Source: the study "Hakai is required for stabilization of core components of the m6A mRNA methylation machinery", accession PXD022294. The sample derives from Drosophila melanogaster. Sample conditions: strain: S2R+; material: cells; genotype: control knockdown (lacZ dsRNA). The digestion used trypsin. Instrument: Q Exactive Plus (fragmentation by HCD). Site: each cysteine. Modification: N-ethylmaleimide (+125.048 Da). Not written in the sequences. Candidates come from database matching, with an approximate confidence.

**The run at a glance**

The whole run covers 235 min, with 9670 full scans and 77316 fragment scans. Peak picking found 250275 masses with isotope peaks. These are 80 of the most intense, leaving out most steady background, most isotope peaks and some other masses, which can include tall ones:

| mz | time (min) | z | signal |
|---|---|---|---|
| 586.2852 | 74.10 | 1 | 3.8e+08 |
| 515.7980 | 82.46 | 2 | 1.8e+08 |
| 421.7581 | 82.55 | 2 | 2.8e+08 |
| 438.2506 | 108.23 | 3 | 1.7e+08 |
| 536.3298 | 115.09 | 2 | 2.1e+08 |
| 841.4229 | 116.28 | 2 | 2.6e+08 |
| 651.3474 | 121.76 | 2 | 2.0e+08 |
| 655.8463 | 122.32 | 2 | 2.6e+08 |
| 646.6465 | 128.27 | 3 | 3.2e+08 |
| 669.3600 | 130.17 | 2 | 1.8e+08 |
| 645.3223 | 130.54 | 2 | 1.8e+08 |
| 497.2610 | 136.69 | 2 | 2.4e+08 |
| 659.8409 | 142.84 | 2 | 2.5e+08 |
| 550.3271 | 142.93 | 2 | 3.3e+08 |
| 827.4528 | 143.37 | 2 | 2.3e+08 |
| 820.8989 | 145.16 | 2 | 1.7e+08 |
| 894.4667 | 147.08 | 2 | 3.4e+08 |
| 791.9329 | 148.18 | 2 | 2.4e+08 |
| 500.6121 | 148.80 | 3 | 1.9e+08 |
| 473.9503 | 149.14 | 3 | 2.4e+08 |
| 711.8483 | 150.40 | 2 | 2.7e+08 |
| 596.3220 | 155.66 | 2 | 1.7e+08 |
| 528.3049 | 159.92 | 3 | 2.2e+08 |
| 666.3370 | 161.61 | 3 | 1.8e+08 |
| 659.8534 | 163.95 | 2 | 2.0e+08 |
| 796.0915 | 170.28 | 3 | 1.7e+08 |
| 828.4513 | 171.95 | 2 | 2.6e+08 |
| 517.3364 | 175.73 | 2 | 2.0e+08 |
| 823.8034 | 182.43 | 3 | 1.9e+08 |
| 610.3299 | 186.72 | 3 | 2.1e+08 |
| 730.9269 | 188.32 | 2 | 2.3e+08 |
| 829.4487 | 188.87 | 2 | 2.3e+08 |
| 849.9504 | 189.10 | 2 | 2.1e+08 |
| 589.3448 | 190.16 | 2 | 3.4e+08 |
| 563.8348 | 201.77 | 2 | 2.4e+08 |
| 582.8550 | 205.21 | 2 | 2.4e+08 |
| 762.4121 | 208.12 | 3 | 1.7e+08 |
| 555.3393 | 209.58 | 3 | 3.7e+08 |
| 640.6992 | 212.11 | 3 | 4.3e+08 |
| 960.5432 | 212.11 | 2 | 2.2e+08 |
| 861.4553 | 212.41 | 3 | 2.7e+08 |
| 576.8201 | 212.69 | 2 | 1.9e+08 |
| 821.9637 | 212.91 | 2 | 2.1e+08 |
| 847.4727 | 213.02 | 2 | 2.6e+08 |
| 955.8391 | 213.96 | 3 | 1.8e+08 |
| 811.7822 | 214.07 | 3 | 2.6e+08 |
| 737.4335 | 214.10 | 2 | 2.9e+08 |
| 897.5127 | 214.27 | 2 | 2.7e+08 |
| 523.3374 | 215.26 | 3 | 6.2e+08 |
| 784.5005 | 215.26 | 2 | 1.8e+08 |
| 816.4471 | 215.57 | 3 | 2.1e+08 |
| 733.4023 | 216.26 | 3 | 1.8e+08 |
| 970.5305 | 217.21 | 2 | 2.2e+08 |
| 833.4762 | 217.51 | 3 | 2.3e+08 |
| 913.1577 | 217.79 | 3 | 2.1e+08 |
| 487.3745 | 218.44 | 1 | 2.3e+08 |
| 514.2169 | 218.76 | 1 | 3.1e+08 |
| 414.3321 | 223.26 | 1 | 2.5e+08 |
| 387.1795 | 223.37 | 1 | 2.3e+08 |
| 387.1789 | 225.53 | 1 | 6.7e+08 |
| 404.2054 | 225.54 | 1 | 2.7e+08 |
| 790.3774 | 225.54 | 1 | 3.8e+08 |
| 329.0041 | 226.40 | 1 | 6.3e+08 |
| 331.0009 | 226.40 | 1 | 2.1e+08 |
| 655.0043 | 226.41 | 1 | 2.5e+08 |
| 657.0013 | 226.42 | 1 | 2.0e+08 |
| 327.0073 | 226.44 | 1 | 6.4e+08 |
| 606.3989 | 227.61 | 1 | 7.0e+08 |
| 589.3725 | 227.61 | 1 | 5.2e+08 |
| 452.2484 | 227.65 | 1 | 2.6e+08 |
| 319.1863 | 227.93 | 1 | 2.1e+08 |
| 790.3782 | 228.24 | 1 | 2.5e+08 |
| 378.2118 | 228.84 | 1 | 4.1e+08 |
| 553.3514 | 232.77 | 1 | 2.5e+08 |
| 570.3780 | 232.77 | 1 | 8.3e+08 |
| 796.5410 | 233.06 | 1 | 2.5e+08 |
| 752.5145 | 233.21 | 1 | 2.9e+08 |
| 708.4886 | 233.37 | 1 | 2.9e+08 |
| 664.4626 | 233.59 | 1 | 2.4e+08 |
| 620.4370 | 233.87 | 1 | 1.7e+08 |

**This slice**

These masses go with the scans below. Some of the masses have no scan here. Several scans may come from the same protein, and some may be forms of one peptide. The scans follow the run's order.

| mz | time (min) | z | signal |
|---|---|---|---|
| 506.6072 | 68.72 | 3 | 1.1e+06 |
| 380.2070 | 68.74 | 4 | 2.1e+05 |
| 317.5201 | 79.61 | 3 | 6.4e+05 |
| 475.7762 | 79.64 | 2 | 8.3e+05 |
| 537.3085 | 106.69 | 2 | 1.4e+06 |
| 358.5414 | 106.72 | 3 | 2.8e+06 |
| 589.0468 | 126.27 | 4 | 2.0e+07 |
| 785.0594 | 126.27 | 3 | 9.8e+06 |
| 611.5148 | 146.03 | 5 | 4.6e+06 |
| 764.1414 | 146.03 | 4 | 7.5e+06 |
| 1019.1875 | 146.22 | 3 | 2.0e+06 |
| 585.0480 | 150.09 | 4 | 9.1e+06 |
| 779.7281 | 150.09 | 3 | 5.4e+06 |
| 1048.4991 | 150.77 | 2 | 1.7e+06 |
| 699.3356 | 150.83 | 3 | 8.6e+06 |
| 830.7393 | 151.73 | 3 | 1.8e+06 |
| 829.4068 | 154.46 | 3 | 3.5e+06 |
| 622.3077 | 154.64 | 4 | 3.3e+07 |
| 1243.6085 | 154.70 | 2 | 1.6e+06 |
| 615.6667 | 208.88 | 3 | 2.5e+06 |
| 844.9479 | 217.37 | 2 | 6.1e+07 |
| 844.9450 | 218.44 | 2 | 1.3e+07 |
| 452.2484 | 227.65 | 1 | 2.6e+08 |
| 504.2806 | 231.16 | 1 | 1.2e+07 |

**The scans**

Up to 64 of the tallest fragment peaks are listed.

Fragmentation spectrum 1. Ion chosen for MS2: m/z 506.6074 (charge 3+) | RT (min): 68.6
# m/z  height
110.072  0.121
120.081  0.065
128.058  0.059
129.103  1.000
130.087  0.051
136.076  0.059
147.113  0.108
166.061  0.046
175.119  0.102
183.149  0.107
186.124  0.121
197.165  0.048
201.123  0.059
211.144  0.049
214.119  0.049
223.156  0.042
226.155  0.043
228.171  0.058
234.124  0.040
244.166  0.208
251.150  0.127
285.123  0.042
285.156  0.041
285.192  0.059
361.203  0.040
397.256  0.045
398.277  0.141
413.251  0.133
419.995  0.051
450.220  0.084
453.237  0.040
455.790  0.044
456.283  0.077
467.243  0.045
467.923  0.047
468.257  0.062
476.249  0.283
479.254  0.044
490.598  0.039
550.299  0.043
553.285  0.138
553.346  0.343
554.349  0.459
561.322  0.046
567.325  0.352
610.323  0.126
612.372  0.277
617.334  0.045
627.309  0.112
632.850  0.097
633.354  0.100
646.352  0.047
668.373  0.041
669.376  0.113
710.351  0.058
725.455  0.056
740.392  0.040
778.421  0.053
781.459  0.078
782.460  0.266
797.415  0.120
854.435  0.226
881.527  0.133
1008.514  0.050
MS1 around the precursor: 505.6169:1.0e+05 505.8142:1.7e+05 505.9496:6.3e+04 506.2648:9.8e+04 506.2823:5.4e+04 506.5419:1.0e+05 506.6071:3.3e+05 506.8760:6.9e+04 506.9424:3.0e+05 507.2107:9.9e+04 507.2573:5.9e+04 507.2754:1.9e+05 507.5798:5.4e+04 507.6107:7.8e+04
Explained peaks:
y(1)-H2O+	129.10
b(6)+	567.33
y(9)++	476.25
y(8)+	854.44
y(11)++	553.29
b(4)+	413.25
H immonium	110.07
y(7)+	797.42
y(5)+	627.31
y(1)+	147.11
b(9)+	778.42
y(1)-NH3+	130.09
y(10)+	1008.51
y(9)-H2O++	467.24
y(3)+	397.26
b(6)-NH3+	550.30
NVA internal	285.16
y(6)+	740.39
b(8)++	361.20
Likeliest peptide: KNVAPGPGGLDDHLK
Probability: 0.98
Close rivals: none

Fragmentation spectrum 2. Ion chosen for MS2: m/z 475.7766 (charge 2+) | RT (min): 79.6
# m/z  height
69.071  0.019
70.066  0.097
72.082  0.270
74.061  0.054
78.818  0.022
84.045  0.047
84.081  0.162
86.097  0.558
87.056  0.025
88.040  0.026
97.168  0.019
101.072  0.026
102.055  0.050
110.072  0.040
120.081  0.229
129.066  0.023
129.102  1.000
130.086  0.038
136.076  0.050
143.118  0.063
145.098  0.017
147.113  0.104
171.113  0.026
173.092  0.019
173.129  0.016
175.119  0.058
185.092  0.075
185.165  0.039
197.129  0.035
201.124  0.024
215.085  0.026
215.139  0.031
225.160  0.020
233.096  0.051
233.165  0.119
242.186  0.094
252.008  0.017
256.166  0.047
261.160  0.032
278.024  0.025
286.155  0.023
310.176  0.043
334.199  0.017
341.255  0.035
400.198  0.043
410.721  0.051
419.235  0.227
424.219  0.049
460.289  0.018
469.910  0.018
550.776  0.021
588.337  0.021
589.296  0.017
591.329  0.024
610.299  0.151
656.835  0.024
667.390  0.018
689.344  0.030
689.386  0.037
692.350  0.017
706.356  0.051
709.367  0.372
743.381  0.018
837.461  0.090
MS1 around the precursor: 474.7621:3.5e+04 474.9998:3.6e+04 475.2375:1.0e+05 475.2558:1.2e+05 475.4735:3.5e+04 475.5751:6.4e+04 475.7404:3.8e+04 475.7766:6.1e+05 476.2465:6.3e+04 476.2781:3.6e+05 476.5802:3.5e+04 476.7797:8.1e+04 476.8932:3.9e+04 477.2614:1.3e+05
Explained peaks:
y(1)-H2O+	129.10
L/I immonium	86.10
y(5)+	709.37
V immonium	72.08
y(6)++	419.24
K-NH3 immonium	84.08
y(4)+	610.30
y(1)+	147.11
b(2)+	242.19
y(6)+	837.46
y(6)-NH3++	410.72
Y immonium	136.08
y(3)+	424.22
y(2)+	310.18
VWN internal	400.20
y(1)-NH3+	130.09
b(3)+	341.26
N immonium	87.06
VW internal	286.16
b(2)-NH3+	225.16
Likeliest peptide: IKVWNYK
Probability: 0.99
Close rivals: none

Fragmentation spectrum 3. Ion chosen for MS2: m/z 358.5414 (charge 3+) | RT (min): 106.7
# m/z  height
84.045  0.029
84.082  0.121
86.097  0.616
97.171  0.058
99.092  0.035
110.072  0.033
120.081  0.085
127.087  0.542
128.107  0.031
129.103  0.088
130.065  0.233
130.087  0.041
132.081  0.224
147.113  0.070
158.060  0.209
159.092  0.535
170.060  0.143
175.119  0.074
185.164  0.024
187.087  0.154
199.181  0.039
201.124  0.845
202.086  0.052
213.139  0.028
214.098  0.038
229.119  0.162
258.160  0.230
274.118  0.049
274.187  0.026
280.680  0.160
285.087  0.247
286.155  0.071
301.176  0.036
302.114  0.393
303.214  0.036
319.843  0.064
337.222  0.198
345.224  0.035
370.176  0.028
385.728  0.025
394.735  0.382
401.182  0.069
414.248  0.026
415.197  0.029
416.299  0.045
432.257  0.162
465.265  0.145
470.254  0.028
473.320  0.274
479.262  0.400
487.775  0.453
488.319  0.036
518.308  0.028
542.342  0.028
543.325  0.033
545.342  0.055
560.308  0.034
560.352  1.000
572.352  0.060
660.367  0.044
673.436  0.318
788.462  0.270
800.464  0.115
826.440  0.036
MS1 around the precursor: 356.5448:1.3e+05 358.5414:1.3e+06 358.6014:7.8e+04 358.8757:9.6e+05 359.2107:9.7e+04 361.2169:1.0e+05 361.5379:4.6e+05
Explained peaks:
y(5)+	560.35
IS internal	201.12
L/I immonium	86.10
W immonium	159.09
y(8)++	487.78
y(8)-NH3++	479.26
WD internal	302.11
y(7)++	394.74
y(6)+	673.44
y(4)+	473.32
y(7)+	788.46
a(2)+	258.16
y(6)++	337.22
DI internal	229.12
y(5)++	280.68
K-NH3 immonium	84.08
y(1)-H2O+	129.10
b(2)+	286.16
y(1)+	147.11
b(3)+	401.18
WD-CO internal	274.12
y(3)+	416.30
y(1)-NH3+	130.09
y(2)+	303.21
y(5)-NH3+	543.33
WDI internal	415.20
y(5)-H2O+	542.34
SGLR internal	414.25
y(7)-H2O++	385.73
Likeliest peptide: VWDISGLRK
Probability: 0.99
Close rivals: none

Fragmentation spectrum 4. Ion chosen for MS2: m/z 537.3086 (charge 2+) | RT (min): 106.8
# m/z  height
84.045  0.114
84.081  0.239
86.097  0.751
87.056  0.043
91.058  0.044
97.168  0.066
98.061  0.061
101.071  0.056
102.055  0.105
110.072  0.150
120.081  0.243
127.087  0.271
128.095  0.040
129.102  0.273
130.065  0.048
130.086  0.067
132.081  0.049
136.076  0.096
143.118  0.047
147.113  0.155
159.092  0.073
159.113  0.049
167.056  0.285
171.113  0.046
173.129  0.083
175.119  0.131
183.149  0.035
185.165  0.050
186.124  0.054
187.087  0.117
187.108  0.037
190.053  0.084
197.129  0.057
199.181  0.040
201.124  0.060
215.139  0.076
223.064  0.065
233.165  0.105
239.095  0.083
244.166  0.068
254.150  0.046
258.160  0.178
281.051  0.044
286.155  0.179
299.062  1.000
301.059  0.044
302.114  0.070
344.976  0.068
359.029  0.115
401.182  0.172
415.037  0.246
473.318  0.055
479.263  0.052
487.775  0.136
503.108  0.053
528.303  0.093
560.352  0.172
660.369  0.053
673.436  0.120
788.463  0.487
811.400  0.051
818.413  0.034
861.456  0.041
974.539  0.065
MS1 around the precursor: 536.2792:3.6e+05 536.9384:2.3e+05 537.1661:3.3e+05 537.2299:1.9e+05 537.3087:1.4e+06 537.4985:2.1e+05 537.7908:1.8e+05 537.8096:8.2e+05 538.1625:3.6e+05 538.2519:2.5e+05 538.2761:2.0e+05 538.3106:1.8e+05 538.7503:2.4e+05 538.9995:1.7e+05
The same neutral mass as scan 3, at another charge and at about the same time. Shared peaks include that scan's b(2)+, b(3)+, y(1)+, y(4)+, y(5)+, y(6)+, y(7)+ and y(8)++.
Explained peaks:
L/I immonium	86.10
y(7)+	788.46
y(1)-H2O+	129.10
K-NH3 immonium	84.08
b(2)+	286.16
a(2)+	258.16
b(3)+	401.18
y(5)+	560.35
y(1)+	147.11
y(8)++	487.78
y(6)+	673.44
precursor-H2O++	528.30
W immonium	159.09
y(1)-NH3+	130.09
y(8)+	974.54
y(4)+	473.32
y(8)-NH3++	479.26
Likeliest peptide: VWDISGLRK
Probability: 0.99
Close rivals: none

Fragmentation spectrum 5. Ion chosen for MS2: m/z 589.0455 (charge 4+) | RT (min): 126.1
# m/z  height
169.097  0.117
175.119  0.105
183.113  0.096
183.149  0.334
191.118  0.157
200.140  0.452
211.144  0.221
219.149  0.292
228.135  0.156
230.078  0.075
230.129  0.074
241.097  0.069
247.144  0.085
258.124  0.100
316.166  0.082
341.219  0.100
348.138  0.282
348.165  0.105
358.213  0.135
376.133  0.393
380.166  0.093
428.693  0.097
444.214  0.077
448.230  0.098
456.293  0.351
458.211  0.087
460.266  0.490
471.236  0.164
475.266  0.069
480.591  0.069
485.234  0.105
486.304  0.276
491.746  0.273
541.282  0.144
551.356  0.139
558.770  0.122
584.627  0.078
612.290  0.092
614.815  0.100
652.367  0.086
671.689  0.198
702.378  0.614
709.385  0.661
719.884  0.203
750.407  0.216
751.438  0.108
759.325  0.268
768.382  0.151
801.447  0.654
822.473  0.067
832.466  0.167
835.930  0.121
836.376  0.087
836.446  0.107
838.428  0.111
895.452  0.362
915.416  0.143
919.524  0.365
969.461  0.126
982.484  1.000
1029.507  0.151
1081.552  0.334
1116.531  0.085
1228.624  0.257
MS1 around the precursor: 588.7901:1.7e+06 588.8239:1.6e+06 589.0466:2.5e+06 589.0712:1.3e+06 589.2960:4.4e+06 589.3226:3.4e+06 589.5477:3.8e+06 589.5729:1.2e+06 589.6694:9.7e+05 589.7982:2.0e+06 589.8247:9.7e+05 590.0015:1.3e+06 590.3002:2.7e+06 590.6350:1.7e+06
Explained peaks:
y(9)+	982.48
a(3)+	200.14
y(8)+	895.45
y(10)+	1081.55
y(9)++	491.75
y(11)+	1228.62
y(13)++	719.88
b(3)+	228.14
b(7)+	768.38
y(10)++	541.28
b(8)+	915.42
y(4)+	551.36
PLF internal	358.21
y(7)+	838.43
y(11)++	614.82
y(8)++	448.23
b(8)++	458.21
GGD internal	230.08
Likeliest peptide: GVAFHQQM(+15.99)PLFVSGGDDYKIK
Probability: 0.90
Close rivals: none
Probable second peptide in the scan: WAPAVGVVSYK (2+, m/z 588.82): b(2)+ 258.12, y(6)+ 652.37, y(7)+ 751.44, y(8)+ 822.47, y(9)+ 919.52

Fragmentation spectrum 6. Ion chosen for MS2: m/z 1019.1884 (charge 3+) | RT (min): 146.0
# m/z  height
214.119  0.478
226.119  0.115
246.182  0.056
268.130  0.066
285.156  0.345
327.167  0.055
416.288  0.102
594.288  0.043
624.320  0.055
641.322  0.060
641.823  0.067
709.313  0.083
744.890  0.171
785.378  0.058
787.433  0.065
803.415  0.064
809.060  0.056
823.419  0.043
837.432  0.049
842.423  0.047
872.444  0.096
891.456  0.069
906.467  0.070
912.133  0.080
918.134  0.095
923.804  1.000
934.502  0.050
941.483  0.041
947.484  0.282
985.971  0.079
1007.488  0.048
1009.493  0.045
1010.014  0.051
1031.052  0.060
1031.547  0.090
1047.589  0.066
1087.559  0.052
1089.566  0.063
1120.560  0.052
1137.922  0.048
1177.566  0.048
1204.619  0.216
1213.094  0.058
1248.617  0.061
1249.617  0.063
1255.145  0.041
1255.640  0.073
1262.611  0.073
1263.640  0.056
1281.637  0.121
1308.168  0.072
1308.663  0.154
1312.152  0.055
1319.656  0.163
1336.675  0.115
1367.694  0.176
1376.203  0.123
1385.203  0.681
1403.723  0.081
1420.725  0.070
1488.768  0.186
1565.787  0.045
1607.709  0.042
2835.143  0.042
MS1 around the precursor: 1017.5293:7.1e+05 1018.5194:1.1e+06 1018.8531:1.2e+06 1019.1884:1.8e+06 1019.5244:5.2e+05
Explained peaks:
y(28)+++	923.80
y(28)++	1385.20
b(2)+	214.12
b(3)+	285.16
y(29)+++	947.48
y(15)+	1488.77
y(15)++	744.89
y(26)++ M+1	1308.66
y(28)-H2O++	1376.20
APG internal	226.12
y(27)++	1336.68
y(4)+	416.29
y(20)++ M+1	1031.55
y(26)++	1308.17
y(29)++	1420.73
y(10)+	1047.59
b(3)-NH3+	268.13
y(8)+	787.43
y(20)++	1031.05
y(2)+	246.18
PGAT internal	327.17
y(9)+	934.50
b(16)+	1565.79
Likeliest peptide: NVAPGPGGLDDHLKGHPGATDLFGQADAVVK picked at isotope +2
Probability: 0.90
Close rivals: none

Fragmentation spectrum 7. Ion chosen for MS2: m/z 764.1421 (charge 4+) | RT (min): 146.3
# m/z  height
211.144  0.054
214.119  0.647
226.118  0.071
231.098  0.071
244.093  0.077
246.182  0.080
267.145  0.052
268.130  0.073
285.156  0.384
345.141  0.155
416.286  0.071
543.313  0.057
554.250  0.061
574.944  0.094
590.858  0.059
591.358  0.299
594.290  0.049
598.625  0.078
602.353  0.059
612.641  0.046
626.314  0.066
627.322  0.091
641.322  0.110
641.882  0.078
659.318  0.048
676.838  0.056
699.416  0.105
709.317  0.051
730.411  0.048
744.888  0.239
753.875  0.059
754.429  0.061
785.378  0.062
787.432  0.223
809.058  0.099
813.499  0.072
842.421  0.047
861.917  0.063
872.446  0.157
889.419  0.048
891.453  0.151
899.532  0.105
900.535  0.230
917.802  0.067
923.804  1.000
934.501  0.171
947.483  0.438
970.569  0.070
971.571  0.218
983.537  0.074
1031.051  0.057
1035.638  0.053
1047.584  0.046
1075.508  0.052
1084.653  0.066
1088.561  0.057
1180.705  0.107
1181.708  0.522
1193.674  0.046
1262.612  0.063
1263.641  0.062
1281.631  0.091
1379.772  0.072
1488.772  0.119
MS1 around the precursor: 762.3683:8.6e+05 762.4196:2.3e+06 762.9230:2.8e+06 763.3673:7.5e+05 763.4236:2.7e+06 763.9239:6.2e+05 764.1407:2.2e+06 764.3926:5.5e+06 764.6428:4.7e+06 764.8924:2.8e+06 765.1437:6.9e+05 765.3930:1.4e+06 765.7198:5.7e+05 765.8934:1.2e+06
Explained peaks:
y(28)+++	923.80
b(2)+	214.12
y(29)+++	947.48
b(3)+	285.16
y(15)++	744.89
y(8)+	787.43
y(9)+	934.50
y(26)+++	872.45
GATD internal	345.14
y(27)+++	891.45
y(15)+	1488.77
y(2)+	246.18
b(3)-NH3+	268.13
APG internal	226.12
y(4)+	416.29
y(6)+	602.35
y(20)++	1031.05
y(21)++	1088.56
b(3)-H2O+	267.15
y(7)+	730.41
y(10)+	1047.58
Likeliest peptide: NVAPGPGGLDDHLKGHPGATDLFGQADAVVK
Probability: 0.99
Close rivals: none

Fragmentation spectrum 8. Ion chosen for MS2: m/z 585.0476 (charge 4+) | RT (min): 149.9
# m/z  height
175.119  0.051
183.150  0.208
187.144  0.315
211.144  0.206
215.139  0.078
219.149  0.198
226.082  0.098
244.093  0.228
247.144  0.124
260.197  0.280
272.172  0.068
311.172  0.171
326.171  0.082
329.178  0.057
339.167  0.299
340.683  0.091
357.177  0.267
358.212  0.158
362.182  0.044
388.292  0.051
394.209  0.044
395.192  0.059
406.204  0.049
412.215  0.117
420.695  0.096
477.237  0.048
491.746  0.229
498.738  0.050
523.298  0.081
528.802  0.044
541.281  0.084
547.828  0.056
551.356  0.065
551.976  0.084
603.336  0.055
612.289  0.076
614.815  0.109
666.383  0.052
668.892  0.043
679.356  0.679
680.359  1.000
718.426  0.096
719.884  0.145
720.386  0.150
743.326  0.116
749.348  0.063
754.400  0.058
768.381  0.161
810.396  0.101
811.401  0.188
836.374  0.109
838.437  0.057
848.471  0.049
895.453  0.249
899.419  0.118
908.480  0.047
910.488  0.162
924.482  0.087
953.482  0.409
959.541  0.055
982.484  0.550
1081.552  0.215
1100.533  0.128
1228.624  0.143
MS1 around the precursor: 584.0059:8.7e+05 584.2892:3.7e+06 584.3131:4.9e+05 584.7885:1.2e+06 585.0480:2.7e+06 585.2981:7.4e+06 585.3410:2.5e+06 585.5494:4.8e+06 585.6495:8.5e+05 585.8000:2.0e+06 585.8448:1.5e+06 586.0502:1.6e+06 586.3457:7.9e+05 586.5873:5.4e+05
Relative to scan 5, this peptide measures about 15.99 Da lighter. The peaks in common include that scan's y(8)+, y(9)+, y(9)++, y(10)+, y(10)++, y(11)+, y(11)++ and y(13)++. Moved by the same mass: that scan's b(8)+ to 899.42.
Explained peaks:
y(9)+	982.48
y(2)+	260.20
y(8)+	895.45
y(9)++	491.75
y(10)+	1081.55
b(7)+	768.38
PLF internal	358.21
y(13)++ M+1	720.39
y(13)++	719.88
y(11)+	1228.62
b(8)+	899.42
y(11)++	614.82
y(10)++	541.28
y(4)+	551.36
y(7)+	838.44
y(5)+	666.38
y(3)+	388.29
b(9)++	498.74
Likeliest peptide: GVAFHQQMPLFVSGGDDYKIK
Probability: 0.99
Close rivals: none

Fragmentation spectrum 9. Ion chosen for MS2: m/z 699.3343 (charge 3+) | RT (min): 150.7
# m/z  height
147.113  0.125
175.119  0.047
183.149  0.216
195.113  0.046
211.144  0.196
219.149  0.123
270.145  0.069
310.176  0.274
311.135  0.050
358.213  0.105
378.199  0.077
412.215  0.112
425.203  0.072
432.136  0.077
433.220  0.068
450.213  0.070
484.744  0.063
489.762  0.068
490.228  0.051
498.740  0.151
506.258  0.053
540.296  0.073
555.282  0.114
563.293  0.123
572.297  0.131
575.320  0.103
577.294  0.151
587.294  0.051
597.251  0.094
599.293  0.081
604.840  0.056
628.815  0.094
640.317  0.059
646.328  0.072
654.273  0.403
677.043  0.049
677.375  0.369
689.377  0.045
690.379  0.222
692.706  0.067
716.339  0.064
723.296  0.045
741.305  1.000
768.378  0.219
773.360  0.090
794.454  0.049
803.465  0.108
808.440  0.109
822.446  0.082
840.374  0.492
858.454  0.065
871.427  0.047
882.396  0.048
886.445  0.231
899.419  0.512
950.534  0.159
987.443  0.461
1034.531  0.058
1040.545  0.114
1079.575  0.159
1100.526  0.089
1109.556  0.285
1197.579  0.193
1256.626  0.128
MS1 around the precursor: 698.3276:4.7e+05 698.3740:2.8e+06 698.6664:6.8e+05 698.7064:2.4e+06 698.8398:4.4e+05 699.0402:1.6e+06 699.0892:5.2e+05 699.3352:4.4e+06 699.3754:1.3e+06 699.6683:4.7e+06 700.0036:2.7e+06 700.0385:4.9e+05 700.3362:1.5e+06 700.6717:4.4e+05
Relative to scan 8, this peptide measures about 241.18 Da lighter. The peaks in common include scan 8's b(7)+, b(8)+ and b(9)++. Shifted by that mass: that scan's y(3)+ to 147.11 (y(1)+ here), y(4)+ to 310.18 (y(2)+ here), y(5)+ to 425.20 (y(3)+ here), y(7)+ to 597.25 (y(5)+ here), y(8)+ to 654.27 (y(6)+ here).
Explained peaks:
y(7)+	741.31
b(8)+	899.42
y(8)+	840.37
y(9)+	987.44
y(6)+	654.27
b(10)+	1109.56
y(2)+	310.18
b(7)+	768.38
PL-CO internal	183.15
PL internal	211.14
y(11)+	1197.58
b(9)++	498.74
b(11)+	1256.63
y(1)+	147.11
b(10)++	555.28
PLF internal	358.21
b(11)++	628.82
y(5)+	597.25
y(10)+	1100.53
y(11)++	599.29
y(3)+	425.20
b(8)++	450.21
b(6)+	640.32
b(9)-NH3++	490.23
b(8)-NH3+	882.40
a(8)+	871.43
y(7)-H2O+	723.30
Likeliest peptide: GVAFHQQMPLFVSGGDDYK
Probability: 0.99
Close rivals: none

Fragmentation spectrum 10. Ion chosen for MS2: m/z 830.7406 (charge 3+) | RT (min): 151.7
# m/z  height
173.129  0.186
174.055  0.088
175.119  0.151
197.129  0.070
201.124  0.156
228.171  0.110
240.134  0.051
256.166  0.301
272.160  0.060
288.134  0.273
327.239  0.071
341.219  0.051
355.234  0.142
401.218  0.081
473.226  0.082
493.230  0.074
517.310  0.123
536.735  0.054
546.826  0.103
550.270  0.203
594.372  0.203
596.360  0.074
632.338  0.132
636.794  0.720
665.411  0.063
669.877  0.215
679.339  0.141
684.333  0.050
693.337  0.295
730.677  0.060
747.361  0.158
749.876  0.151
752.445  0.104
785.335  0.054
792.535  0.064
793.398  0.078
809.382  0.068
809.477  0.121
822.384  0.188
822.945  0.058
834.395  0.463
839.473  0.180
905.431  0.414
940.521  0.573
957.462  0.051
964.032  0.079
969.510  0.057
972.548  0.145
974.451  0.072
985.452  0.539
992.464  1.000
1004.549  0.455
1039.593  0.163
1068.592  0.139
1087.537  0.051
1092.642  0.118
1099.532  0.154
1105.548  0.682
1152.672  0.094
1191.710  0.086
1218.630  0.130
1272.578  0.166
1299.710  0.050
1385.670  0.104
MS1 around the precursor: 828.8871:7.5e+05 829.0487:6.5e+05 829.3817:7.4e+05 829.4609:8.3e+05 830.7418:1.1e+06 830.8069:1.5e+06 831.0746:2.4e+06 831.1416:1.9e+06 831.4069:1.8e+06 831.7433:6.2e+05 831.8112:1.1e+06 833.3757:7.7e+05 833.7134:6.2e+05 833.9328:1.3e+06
Explained peaks:
y(9)+	992.46
b(10)++	636.79
y(10)+	1105.55
b(8)+	985.45
y(7)+	834.40
y(8)+	905.43
PW(+3.99) internal	288.13
b(7)+	822.38
a(2)+	173.13
b(10)+	1272.58
y(6)+	747.36
b(2)+	201.12
y(1)+	175.12
b(12)++	749.88
y(5)+	632.34
y(11)+	1218.63
y(4)+	517.31
b(11)+	1385.67
b(4)-H2O+	401.22
b(13)++	793.40
b(8)++	493.23
y(9)-H2O+	974.45
b(3)+	272.16
y(10)-H2O+	1087.54
a(8)+	957.46
b(11)-H2O++	684.33
Likeliest peptide: TVAFHHEYPW(+3.99)ILSASDDQTIR
Probability: 0.90
Close rivals: none

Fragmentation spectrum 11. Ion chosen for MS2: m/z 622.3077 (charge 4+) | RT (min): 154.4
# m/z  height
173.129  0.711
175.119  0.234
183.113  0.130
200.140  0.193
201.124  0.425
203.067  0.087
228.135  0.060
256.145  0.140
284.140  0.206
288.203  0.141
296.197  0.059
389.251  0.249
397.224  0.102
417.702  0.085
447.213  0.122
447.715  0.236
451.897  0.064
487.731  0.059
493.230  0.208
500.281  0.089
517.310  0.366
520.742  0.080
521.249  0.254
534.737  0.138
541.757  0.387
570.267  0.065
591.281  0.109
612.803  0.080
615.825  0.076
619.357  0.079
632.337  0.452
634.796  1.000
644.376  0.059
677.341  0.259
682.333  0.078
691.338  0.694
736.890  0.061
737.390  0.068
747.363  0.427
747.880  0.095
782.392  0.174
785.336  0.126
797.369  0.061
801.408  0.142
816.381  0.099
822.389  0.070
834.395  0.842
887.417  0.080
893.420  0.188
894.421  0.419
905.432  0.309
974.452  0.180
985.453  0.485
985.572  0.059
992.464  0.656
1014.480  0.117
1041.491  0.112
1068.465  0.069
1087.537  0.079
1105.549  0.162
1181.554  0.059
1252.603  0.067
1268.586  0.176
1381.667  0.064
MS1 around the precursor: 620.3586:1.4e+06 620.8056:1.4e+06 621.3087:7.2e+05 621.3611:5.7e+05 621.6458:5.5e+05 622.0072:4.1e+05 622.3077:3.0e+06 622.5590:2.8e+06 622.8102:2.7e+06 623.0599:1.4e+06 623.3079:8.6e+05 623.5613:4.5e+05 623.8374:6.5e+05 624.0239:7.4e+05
Against scan 10, this peptide measures about 4.00 Da lighter. Shared peaks include that scan's y(1)+, y(4)+, y(5)+, y(6)+, y(7)+, y(8)+, y(9)+ and y(10)+. Shifted by that mass, divided by the ion's charge: scan 10's b(10)+ to 1268.59, b(10)++ to 634.80, b(11)+ to 1381.67, b(12)++ to 747.88.
Explained peaks:
b(10)++	634.80
y(7)+	834.40
a(2)+	173.13
b(11)++	691.34
y(9)+	992.46
b(8)+	985.45
y(5)+	632.34
y(6)+	747.36
b(2)+	201.12
b(9)++	541.76
y(4)+	517.31
y(8)+	905.43
y(3)+	389.25
y(1)+	175.12
b(8)++	493.23
PW internal	284.14
y(9)-H2O+	974.45
b(10)+	1268.59
b(13)-H2O++	782.39
y(10)+	1105.55
y(2)+	288.20
PW-CO internal	256.15
b(2)-H2O+	183.11
PWI internal	397.22
y(7)-H2O+	816.38
b(12)++	747.88
y(4)-NH3+	500.28
SD internal	203.07
y(7)++	417.70
y(8)-H2O+	887.42
y(10)-H2O+	1087.54
b(11)-H2O++	682.33
b(7)+	822.39
b(11)+	1381.67
y(9)-H2O++	487.73
Likeliest peptide: TVAFHHEYPWILSASDDQTIR
Probability: 0.99
Close rivals: none

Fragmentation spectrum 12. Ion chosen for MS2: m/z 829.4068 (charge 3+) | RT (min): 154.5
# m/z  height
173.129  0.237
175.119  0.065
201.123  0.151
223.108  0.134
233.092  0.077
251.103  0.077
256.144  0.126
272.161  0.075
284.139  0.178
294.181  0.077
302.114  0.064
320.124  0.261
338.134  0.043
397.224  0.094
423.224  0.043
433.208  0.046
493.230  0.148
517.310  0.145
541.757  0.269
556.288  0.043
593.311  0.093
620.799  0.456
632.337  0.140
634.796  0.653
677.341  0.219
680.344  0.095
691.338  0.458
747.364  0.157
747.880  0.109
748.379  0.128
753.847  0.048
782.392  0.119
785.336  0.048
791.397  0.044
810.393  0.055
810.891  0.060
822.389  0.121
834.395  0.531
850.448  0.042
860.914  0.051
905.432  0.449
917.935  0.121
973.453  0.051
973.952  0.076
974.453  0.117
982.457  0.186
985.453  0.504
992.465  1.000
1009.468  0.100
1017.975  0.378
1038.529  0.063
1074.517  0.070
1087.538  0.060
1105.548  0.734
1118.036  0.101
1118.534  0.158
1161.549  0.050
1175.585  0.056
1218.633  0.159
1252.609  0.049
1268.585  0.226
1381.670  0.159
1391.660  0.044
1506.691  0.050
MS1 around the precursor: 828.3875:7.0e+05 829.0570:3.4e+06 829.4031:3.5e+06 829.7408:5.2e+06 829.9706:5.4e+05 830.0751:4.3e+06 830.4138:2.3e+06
Same neutral mass as scan 11, at another charge and at about the same time. Shared peaks include that scan's y(1)+, y(4)+, y(5)+, y(6)+, y(7)+, y(8)+, y(9)+ and y(10)+.
Explained peaks:
y(9)+	992.47
y(10)+	1105.55
b(10)++	634.80
y(7)+	834.40
b(8)+	985.45
b(11)++	691.34
y(8)+	905.43
b(9)++	541.76
a(2)+	173.13
b(10)+	1268.59
PW internal	284.14
y(11)+	1218.63
b(11)+	1381.67
y(6)+	747.36
b(2)+	201.12
b(8)++	493.23
y(4)+	517.31
y(5)+	632.34
b(12)++ M+1	748.38
PW-CO internal	256.14
b(7)+	822.39
b(13)-H2O++	782.39
y(9)-H2O+	974.45
b(12)++	747.88
PWI internal	397.22
b(3)+	272.16
y(1)+	175.12
y(10)-H2O+	1087.54
b(13)++	791.40
b(5)+	556.29
Likeliest peptide: TVAFHHEYPWILSASDDQTIR
Probability: 0.99
Close rivals: none
Probable second peptide in the scan: YSSIAENTLDTDHSTGISPAMFK (3+, m/z 829.06): b(2)+ 251.10, y(2)+ 294.18, b(3)+ 338.13, y(5)+ 593.31, y(6)+ 680.34, y(8)+ 850.45, y(10)+ 1038.53, y(11)+ 1175.59, y(13)+ 1391.66, y(14)+ 1506.69

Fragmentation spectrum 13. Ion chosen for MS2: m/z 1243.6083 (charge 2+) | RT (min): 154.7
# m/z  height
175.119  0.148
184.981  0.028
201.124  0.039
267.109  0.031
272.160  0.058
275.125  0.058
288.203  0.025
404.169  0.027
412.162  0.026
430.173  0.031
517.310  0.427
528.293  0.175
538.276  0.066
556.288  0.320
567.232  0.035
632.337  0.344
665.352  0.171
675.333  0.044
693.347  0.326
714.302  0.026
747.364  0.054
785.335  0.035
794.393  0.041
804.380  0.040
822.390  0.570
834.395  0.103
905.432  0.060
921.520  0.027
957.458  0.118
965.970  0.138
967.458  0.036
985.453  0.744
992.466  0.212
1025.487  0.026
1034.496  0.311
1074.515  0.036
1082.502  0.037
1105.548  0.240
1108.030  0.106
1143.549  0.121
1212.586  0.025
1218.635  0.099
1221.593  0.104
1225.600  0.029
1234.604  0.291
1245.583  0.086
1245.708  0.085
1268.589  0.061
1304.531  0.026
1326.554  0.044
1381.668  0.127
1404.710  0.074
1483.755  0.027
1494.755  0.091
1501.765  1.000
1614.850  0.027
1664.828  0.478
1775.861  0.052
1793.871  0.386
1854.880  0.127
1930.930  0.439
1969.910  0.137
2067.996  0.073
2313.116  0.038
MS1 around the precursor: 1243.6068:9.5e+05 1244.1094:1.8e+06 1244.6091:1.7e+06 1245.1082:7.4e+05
Same neutral mass as scan 11, at another charge and at about the same time. Recurring here: that scan's y(2)+, y(4)+, y(5)+, y(6)+, y(7)+, y(8)+, y(9)+ and y(10)+.
Explained peaks:
y(13)+	1501.77
b(8)+	985.45
b(7)+	822.39
y(14)+	1664.83
y(16)+	1930.93
y(4)+	517.31
y(15)+	1793.87
y(5)+	632.34
b(6)+	693.35
b(5)+	556.29
y(17)++	1034.50
precursor-H2O++	1234.60
y(10)+	1105.55
y(9)+	992.47
a(5)+	528.29
a(6)+	665.35
y(1)+	175.12
y(16)++	965.97
b(17)+	1969.91
b(16)+	1854.88
b(11)+	1381.67
y(19)++	1143.55
y(16)-NH3++	957.46
y(18)++	1108.03
y(7)+	834.40
y(11)+	1218.64
b(12)+	1494.76
y(12)+	1404.71
y(17)+	2068.00
b(5)-H2O+	538.28
b(10)+	1268.59
y(8)+	905.43
b(3)+	272.16
HH internal	275.13
y(6)+	747.36
y(15)-H2O+	1775.86
b(6)-H2O+	675.33
a(7)+	794.39
b(7)-H2O+	804.38
b(2)+	201.12
b(9)+	1082.50
HHEY internal	567.23
HE internal	267.11
HEY internal	430.17
HHE internal	404.17
y(13)-H2O+	1483.76
HEY-H2O internal	412.16
y(17)-H2O++	1025.49
y(2)+	288.20
Likeliest peptide: TVAFHHEYPWILSASDDQTIR
Probability: 0.99
Close rivals: none

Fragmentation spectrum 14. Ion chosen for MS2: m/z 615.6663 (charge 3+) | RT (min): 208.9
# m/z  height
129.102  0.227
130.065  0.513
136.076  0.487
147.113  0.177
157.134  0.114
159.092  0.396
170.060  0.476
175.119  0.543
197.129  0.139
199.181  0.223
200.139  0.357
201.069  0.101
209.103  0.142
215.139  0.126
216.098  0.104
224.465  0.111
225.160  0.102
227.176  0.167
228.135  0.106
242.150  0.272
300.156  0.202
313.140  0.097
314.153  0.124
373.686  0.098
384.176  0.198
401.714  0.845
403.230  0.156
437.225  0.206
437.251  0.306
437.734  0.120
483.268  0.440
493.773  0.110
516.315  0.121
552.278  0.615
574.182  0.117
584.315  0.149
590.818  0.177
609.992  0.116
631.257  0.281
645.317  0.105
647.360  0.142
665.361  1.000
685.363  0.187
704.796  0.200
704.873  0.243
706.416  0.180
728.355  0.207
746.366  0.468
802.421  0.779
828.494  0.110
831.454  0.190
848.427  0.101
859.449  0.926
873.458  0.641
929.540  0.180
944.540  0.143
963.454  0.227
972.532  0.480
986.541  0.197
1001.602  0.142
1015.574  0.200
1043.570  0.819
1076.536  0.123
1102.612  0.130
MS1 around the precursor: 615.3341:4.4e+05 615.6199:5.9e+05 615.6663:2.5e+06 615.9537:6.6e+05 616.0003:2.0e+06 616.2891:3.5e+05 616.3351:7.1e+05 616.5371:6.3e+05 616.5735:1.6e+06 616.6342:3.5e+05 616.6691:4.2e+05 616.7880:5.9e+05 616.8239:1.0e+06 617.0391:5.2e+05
Explained peaks:
y(5)+	665.36
b(6)+	859.45
y(6)++	401.71
b(8)+	1043.57
y(6)+	802.42
y(7)+	873.46
y(4)+	552.28
y(1)+	175.12
Y immonium	136.08
b(7)+	972.53
b(5)+	746.37
y(3)+	437.25
b(11)++	704.87
LL-CO internal	199.18
b(5)-H2O+	728.36
a(8)+	1015.57
y(8)+	986.54
a(6)+	831.45
b(9)++	590.82
LL internal	227.18
a(7)+	944.54
b(10)++	647.36
AH internal	209.10
TL-H2O internal	197.13
TL internal	215.14
precursor-NH3+++	609.99
y(8)++	493.77
b(4)+	645.32
b(5)++	373.69
Likeliest peptide: RCIFTLLAHLDYVR
Probability: 0.99
Close rivals: none
Probable second peptide in the scan: AAVLGELLIDYTTPNPR (3+, m/z 615.00): b(3)+ 242.15, y(4)+ 483.27, y(5)+ 584.32, y(6)+ 685.36, y(7)+ 848.43, y(8)+ 963.45, y(9)+ 1076.54

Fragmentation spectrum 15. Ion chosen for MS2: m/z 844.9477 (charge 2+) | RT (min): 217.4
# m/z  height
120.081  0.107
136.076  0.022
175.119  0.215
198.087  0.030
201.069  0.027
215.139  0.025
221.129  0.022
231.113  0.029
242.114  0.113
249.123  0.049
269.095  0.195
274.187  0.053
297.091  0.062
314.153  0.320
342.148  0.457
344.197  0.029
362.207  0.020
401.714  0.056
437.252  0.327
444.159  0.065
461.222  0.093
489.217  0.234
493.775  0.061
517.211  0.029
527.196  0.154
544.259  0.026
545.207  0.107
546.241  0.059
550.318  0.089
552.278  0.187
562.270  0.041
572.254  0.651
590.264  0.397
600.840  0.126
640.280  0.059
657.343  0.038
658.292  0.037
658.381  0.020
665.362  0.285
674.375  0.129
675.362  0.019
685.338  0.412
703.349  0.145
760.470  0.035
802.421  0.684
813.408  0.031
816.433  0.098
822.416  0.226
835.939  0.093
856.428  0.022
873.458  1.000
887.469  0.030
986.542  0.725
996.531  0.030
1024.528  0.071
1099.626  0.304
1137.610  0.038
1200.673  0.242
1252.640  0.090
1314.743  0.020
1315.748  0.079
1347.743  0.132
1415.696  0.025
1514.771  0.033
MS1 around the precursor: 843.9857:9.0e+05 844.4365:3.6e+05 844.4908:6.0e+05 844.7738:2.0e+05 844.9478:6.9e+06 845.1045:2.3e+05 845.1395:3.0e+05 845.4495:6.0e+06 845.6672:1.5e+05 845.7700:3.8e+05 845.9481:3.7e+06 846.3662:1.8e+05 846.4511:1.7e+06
Against scan 14, the neutral mass is about 156.10 Da lighter. Recurring here: that scan's y(3)+, y(4)+, y(5)+, y(6)+, y(6)++, y(7)+, y(8)+ and y(8)++. Moved by the same mass: scan 14's b(4)+ to 489.22 (b(3)+ here), b(5)+ to 590.26 (b(4)+ here), b(6)+ to 703.35 (b(5)+ here), b(7)+ to 816.43 (b(6)+ here), b(8)+ to 887.47 (b(7)+ here).
Explained peaks:
y(7)+	873.46
y(8)+	986.54
y(6)+	802.42
b(4)-H2O+	572.25
b(2)+	342.15
b(5)-H2O+	685.34
b(4)+	590.26
y(3)+	437.25
a(2)+	314.15
y(9)+	1099.63
y(5)+	665.36
y(10)+	1200.67
b(3)+	489.22
y(1)+	175.12
y(4)+	552.28
b(5)+	703.35
y(11)+	1347.74
y(11)++	674.38
y(10)++	600.84
F immonium	120.08
b(6)+	816.43
a(3)+	461.22
precursor-H2O++	835.94
b(10)+	1252.64
y(9)++	550.32
b(8)+	1024.53
y(8)++	493.78
y(6)++	401.71
y(2)+	274.19
FT internal	249.12
a(4)+	562.27
b(9)+	1137.61
b(12)+	1514.77
a(8)+	996.53
b(7)+	887.47
FT-H2O internal	231.11
IFT-H2O internal	344.20
a(1)+	201.07
TL internal	215.14
b(11)+	1415.70
FT-CO internal	221.13
Y immonium	136.08
y(7)-NH3+	856.43
IFT internal	362.21
Likeliest peptide: CIFTLLAHLDYVR
Probability: 0.99
Close rivals: none

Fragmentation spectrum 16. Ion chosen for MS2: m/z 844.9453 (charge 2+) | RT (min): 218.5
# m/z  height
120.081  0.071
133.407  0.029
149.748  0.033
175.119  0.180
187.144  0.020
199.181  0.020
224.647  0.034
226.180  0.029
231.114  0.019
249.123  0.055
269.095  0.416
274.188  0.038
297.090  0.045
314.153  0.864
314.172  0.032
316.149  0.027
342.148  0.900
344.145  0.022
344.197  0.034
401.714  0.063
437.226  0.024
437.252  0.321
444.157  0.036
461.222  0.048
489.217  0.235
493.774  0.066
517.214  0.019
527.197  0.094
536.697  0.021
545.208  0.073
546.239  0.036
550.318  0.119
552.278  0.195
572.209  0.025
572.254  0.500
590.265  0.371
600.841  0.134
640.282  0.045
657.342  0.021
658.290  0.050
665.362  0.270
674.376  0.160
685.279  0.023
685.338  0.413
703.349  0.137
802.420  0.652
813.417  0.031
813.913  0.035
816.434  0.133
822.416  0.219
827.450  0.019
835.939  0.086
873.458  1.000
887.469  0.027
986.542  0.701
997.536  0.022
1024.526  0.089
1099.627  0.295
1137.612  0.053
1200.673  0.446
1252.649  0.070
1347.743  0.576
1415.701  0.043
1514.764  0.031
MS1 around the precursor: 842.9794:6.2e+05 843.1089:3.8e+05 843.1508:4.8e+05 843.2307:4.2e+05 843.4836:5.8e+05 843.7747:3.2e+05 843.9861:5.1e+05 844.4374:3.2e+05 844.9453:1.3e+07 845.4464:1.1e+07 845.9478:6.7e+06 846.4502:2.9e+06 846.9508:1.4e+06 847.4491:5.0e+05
The same precursor as scan 15. The peaks in common include that scan's y(8)+, y(8)++, y(9)+, y(9)++, y(10)+, y(10)++, y(11)+ and y(11)++.
Explained peaks:
y(7)+	873.46
b(2)+	342.15
a(2)+	314.15
y(8)+	986.54
y(6)+	802.42
y(11)+	1347.74
b(4)-H2O+	572.25
y(10)+	1200.67
b(5)-H2O+	685.34
b(4)+	590.27
y(3)+	437.25
y(9)+	1099.63
y(5)+	665.36
b(3)+	489.22
y(4)+	552.28
y(1)+	175.12
y(11)++	674.38
b(5)+	703.35
y(10)++	600.84
b(6)+	816.43
y(9)++	550.32
b(8)+	1024.53
precursor-H2O++	835.94
F immonium	120.08
b(10)+	1252.65
y(8)++	493.77
y(6)++	401.71
FT internal	249.12
b(9)+	1137.61
a(3)+	461.22
b(11)+	1415.70
y(2)+	274.19
b(12)+	1514.76
b(7)+	887.47
FT-H2O internal	231.11
Likeliest peptide: CIFTLLAHLDYVR
Probability: 0.99
Close rivals: none

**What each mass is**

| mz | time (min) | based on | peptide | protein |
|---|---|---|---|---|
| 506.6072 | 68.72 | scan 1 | KNVAPGPGGLDDHLK | alphaCOP |
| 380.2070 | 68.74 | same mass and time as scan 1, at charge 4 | KNVAPGPGGLDDHLK | alphaCOP |
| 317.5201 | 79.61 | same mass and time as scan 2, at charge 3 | IKVWNYK | alphaCOP |
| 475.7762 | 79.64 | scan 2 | IKVWNYK | alphaCOP |
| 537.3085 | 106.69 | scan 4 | VWDISGLRK | alphaCOP |
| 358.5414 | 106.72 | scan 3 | VWDISGLRK | alphaCOP |
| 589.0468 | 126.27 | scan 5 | GVAFHQQM(+15.99)PLFVSGGDDYKIK | alphaCOP |
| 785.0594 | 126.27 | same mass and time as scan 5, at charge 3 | GVAFHQQM(+15.99)PLFVSGGDDYKIK | alphaCOP |
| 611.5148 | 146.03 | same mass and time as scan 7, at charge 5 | NVAPGPGGLDDHLKGHPGATDLFGQADAVVK | alphaCOP |
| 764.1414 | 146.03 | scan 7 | NVAPGPGGLDDHLKGHPGATDLFGQADAVVK | alphaCOP |
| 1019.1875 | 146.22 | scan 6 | NVAPGPGGLDDHLKGHPGATDLFGQADAVVK picked at isotope +2 | alphaCOP |
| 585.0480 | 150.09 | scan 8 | GVAFHQQMPLFVSGGDDYKIK | alphaCOP |
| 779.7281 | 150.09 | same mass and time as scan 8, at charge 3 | GVAFHQQMPLFVSGGDDYKIK | alphaCOP |
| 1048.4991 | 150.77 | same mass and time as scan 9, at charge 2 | GVAFHQQMPLFVSGGDDYK | alphaCOP |
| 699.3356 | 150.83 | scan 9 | GVAFHQQMPLFVSGGDDYK | alphaCOP |
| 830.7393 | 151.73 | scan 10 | TVAFHHEYPW(+3.99)ILSASDDQTIR | alphaCOP |
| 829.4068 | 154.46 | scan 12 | TVAFHHEYPWILSASDDQTIR | alphaCOP |
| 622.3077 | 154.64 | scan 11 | TVAFHHEYPWILSASDDQTIR | alphaCOP |
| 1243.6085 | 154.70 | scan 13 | TVAFHHEYPWILSASDDQTIR | alphaCOP |
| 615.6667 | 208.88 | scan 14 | RCIFTLLAHLDYVR | alphaCOP |
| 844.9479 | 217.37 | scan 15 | CIFTLLAHLDYVR | alphaCOP |
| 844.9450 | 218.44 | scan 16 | CIFTLLAHLDYVR | alphaCOP |
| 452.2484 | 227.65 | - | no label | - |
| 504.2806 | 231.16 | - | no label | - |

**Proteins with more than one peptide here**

- Scans 1, 2, 3, 4, 5, 6, 7, 8, 9, 10, 11, 12, 13, 14, 15 and 16: 9 peptides of Coatomer subunit alpha (alphaCOP, Q9W0B8). These scans cover residues 56-81, 84-118 and 161-201 of its 1234 residues.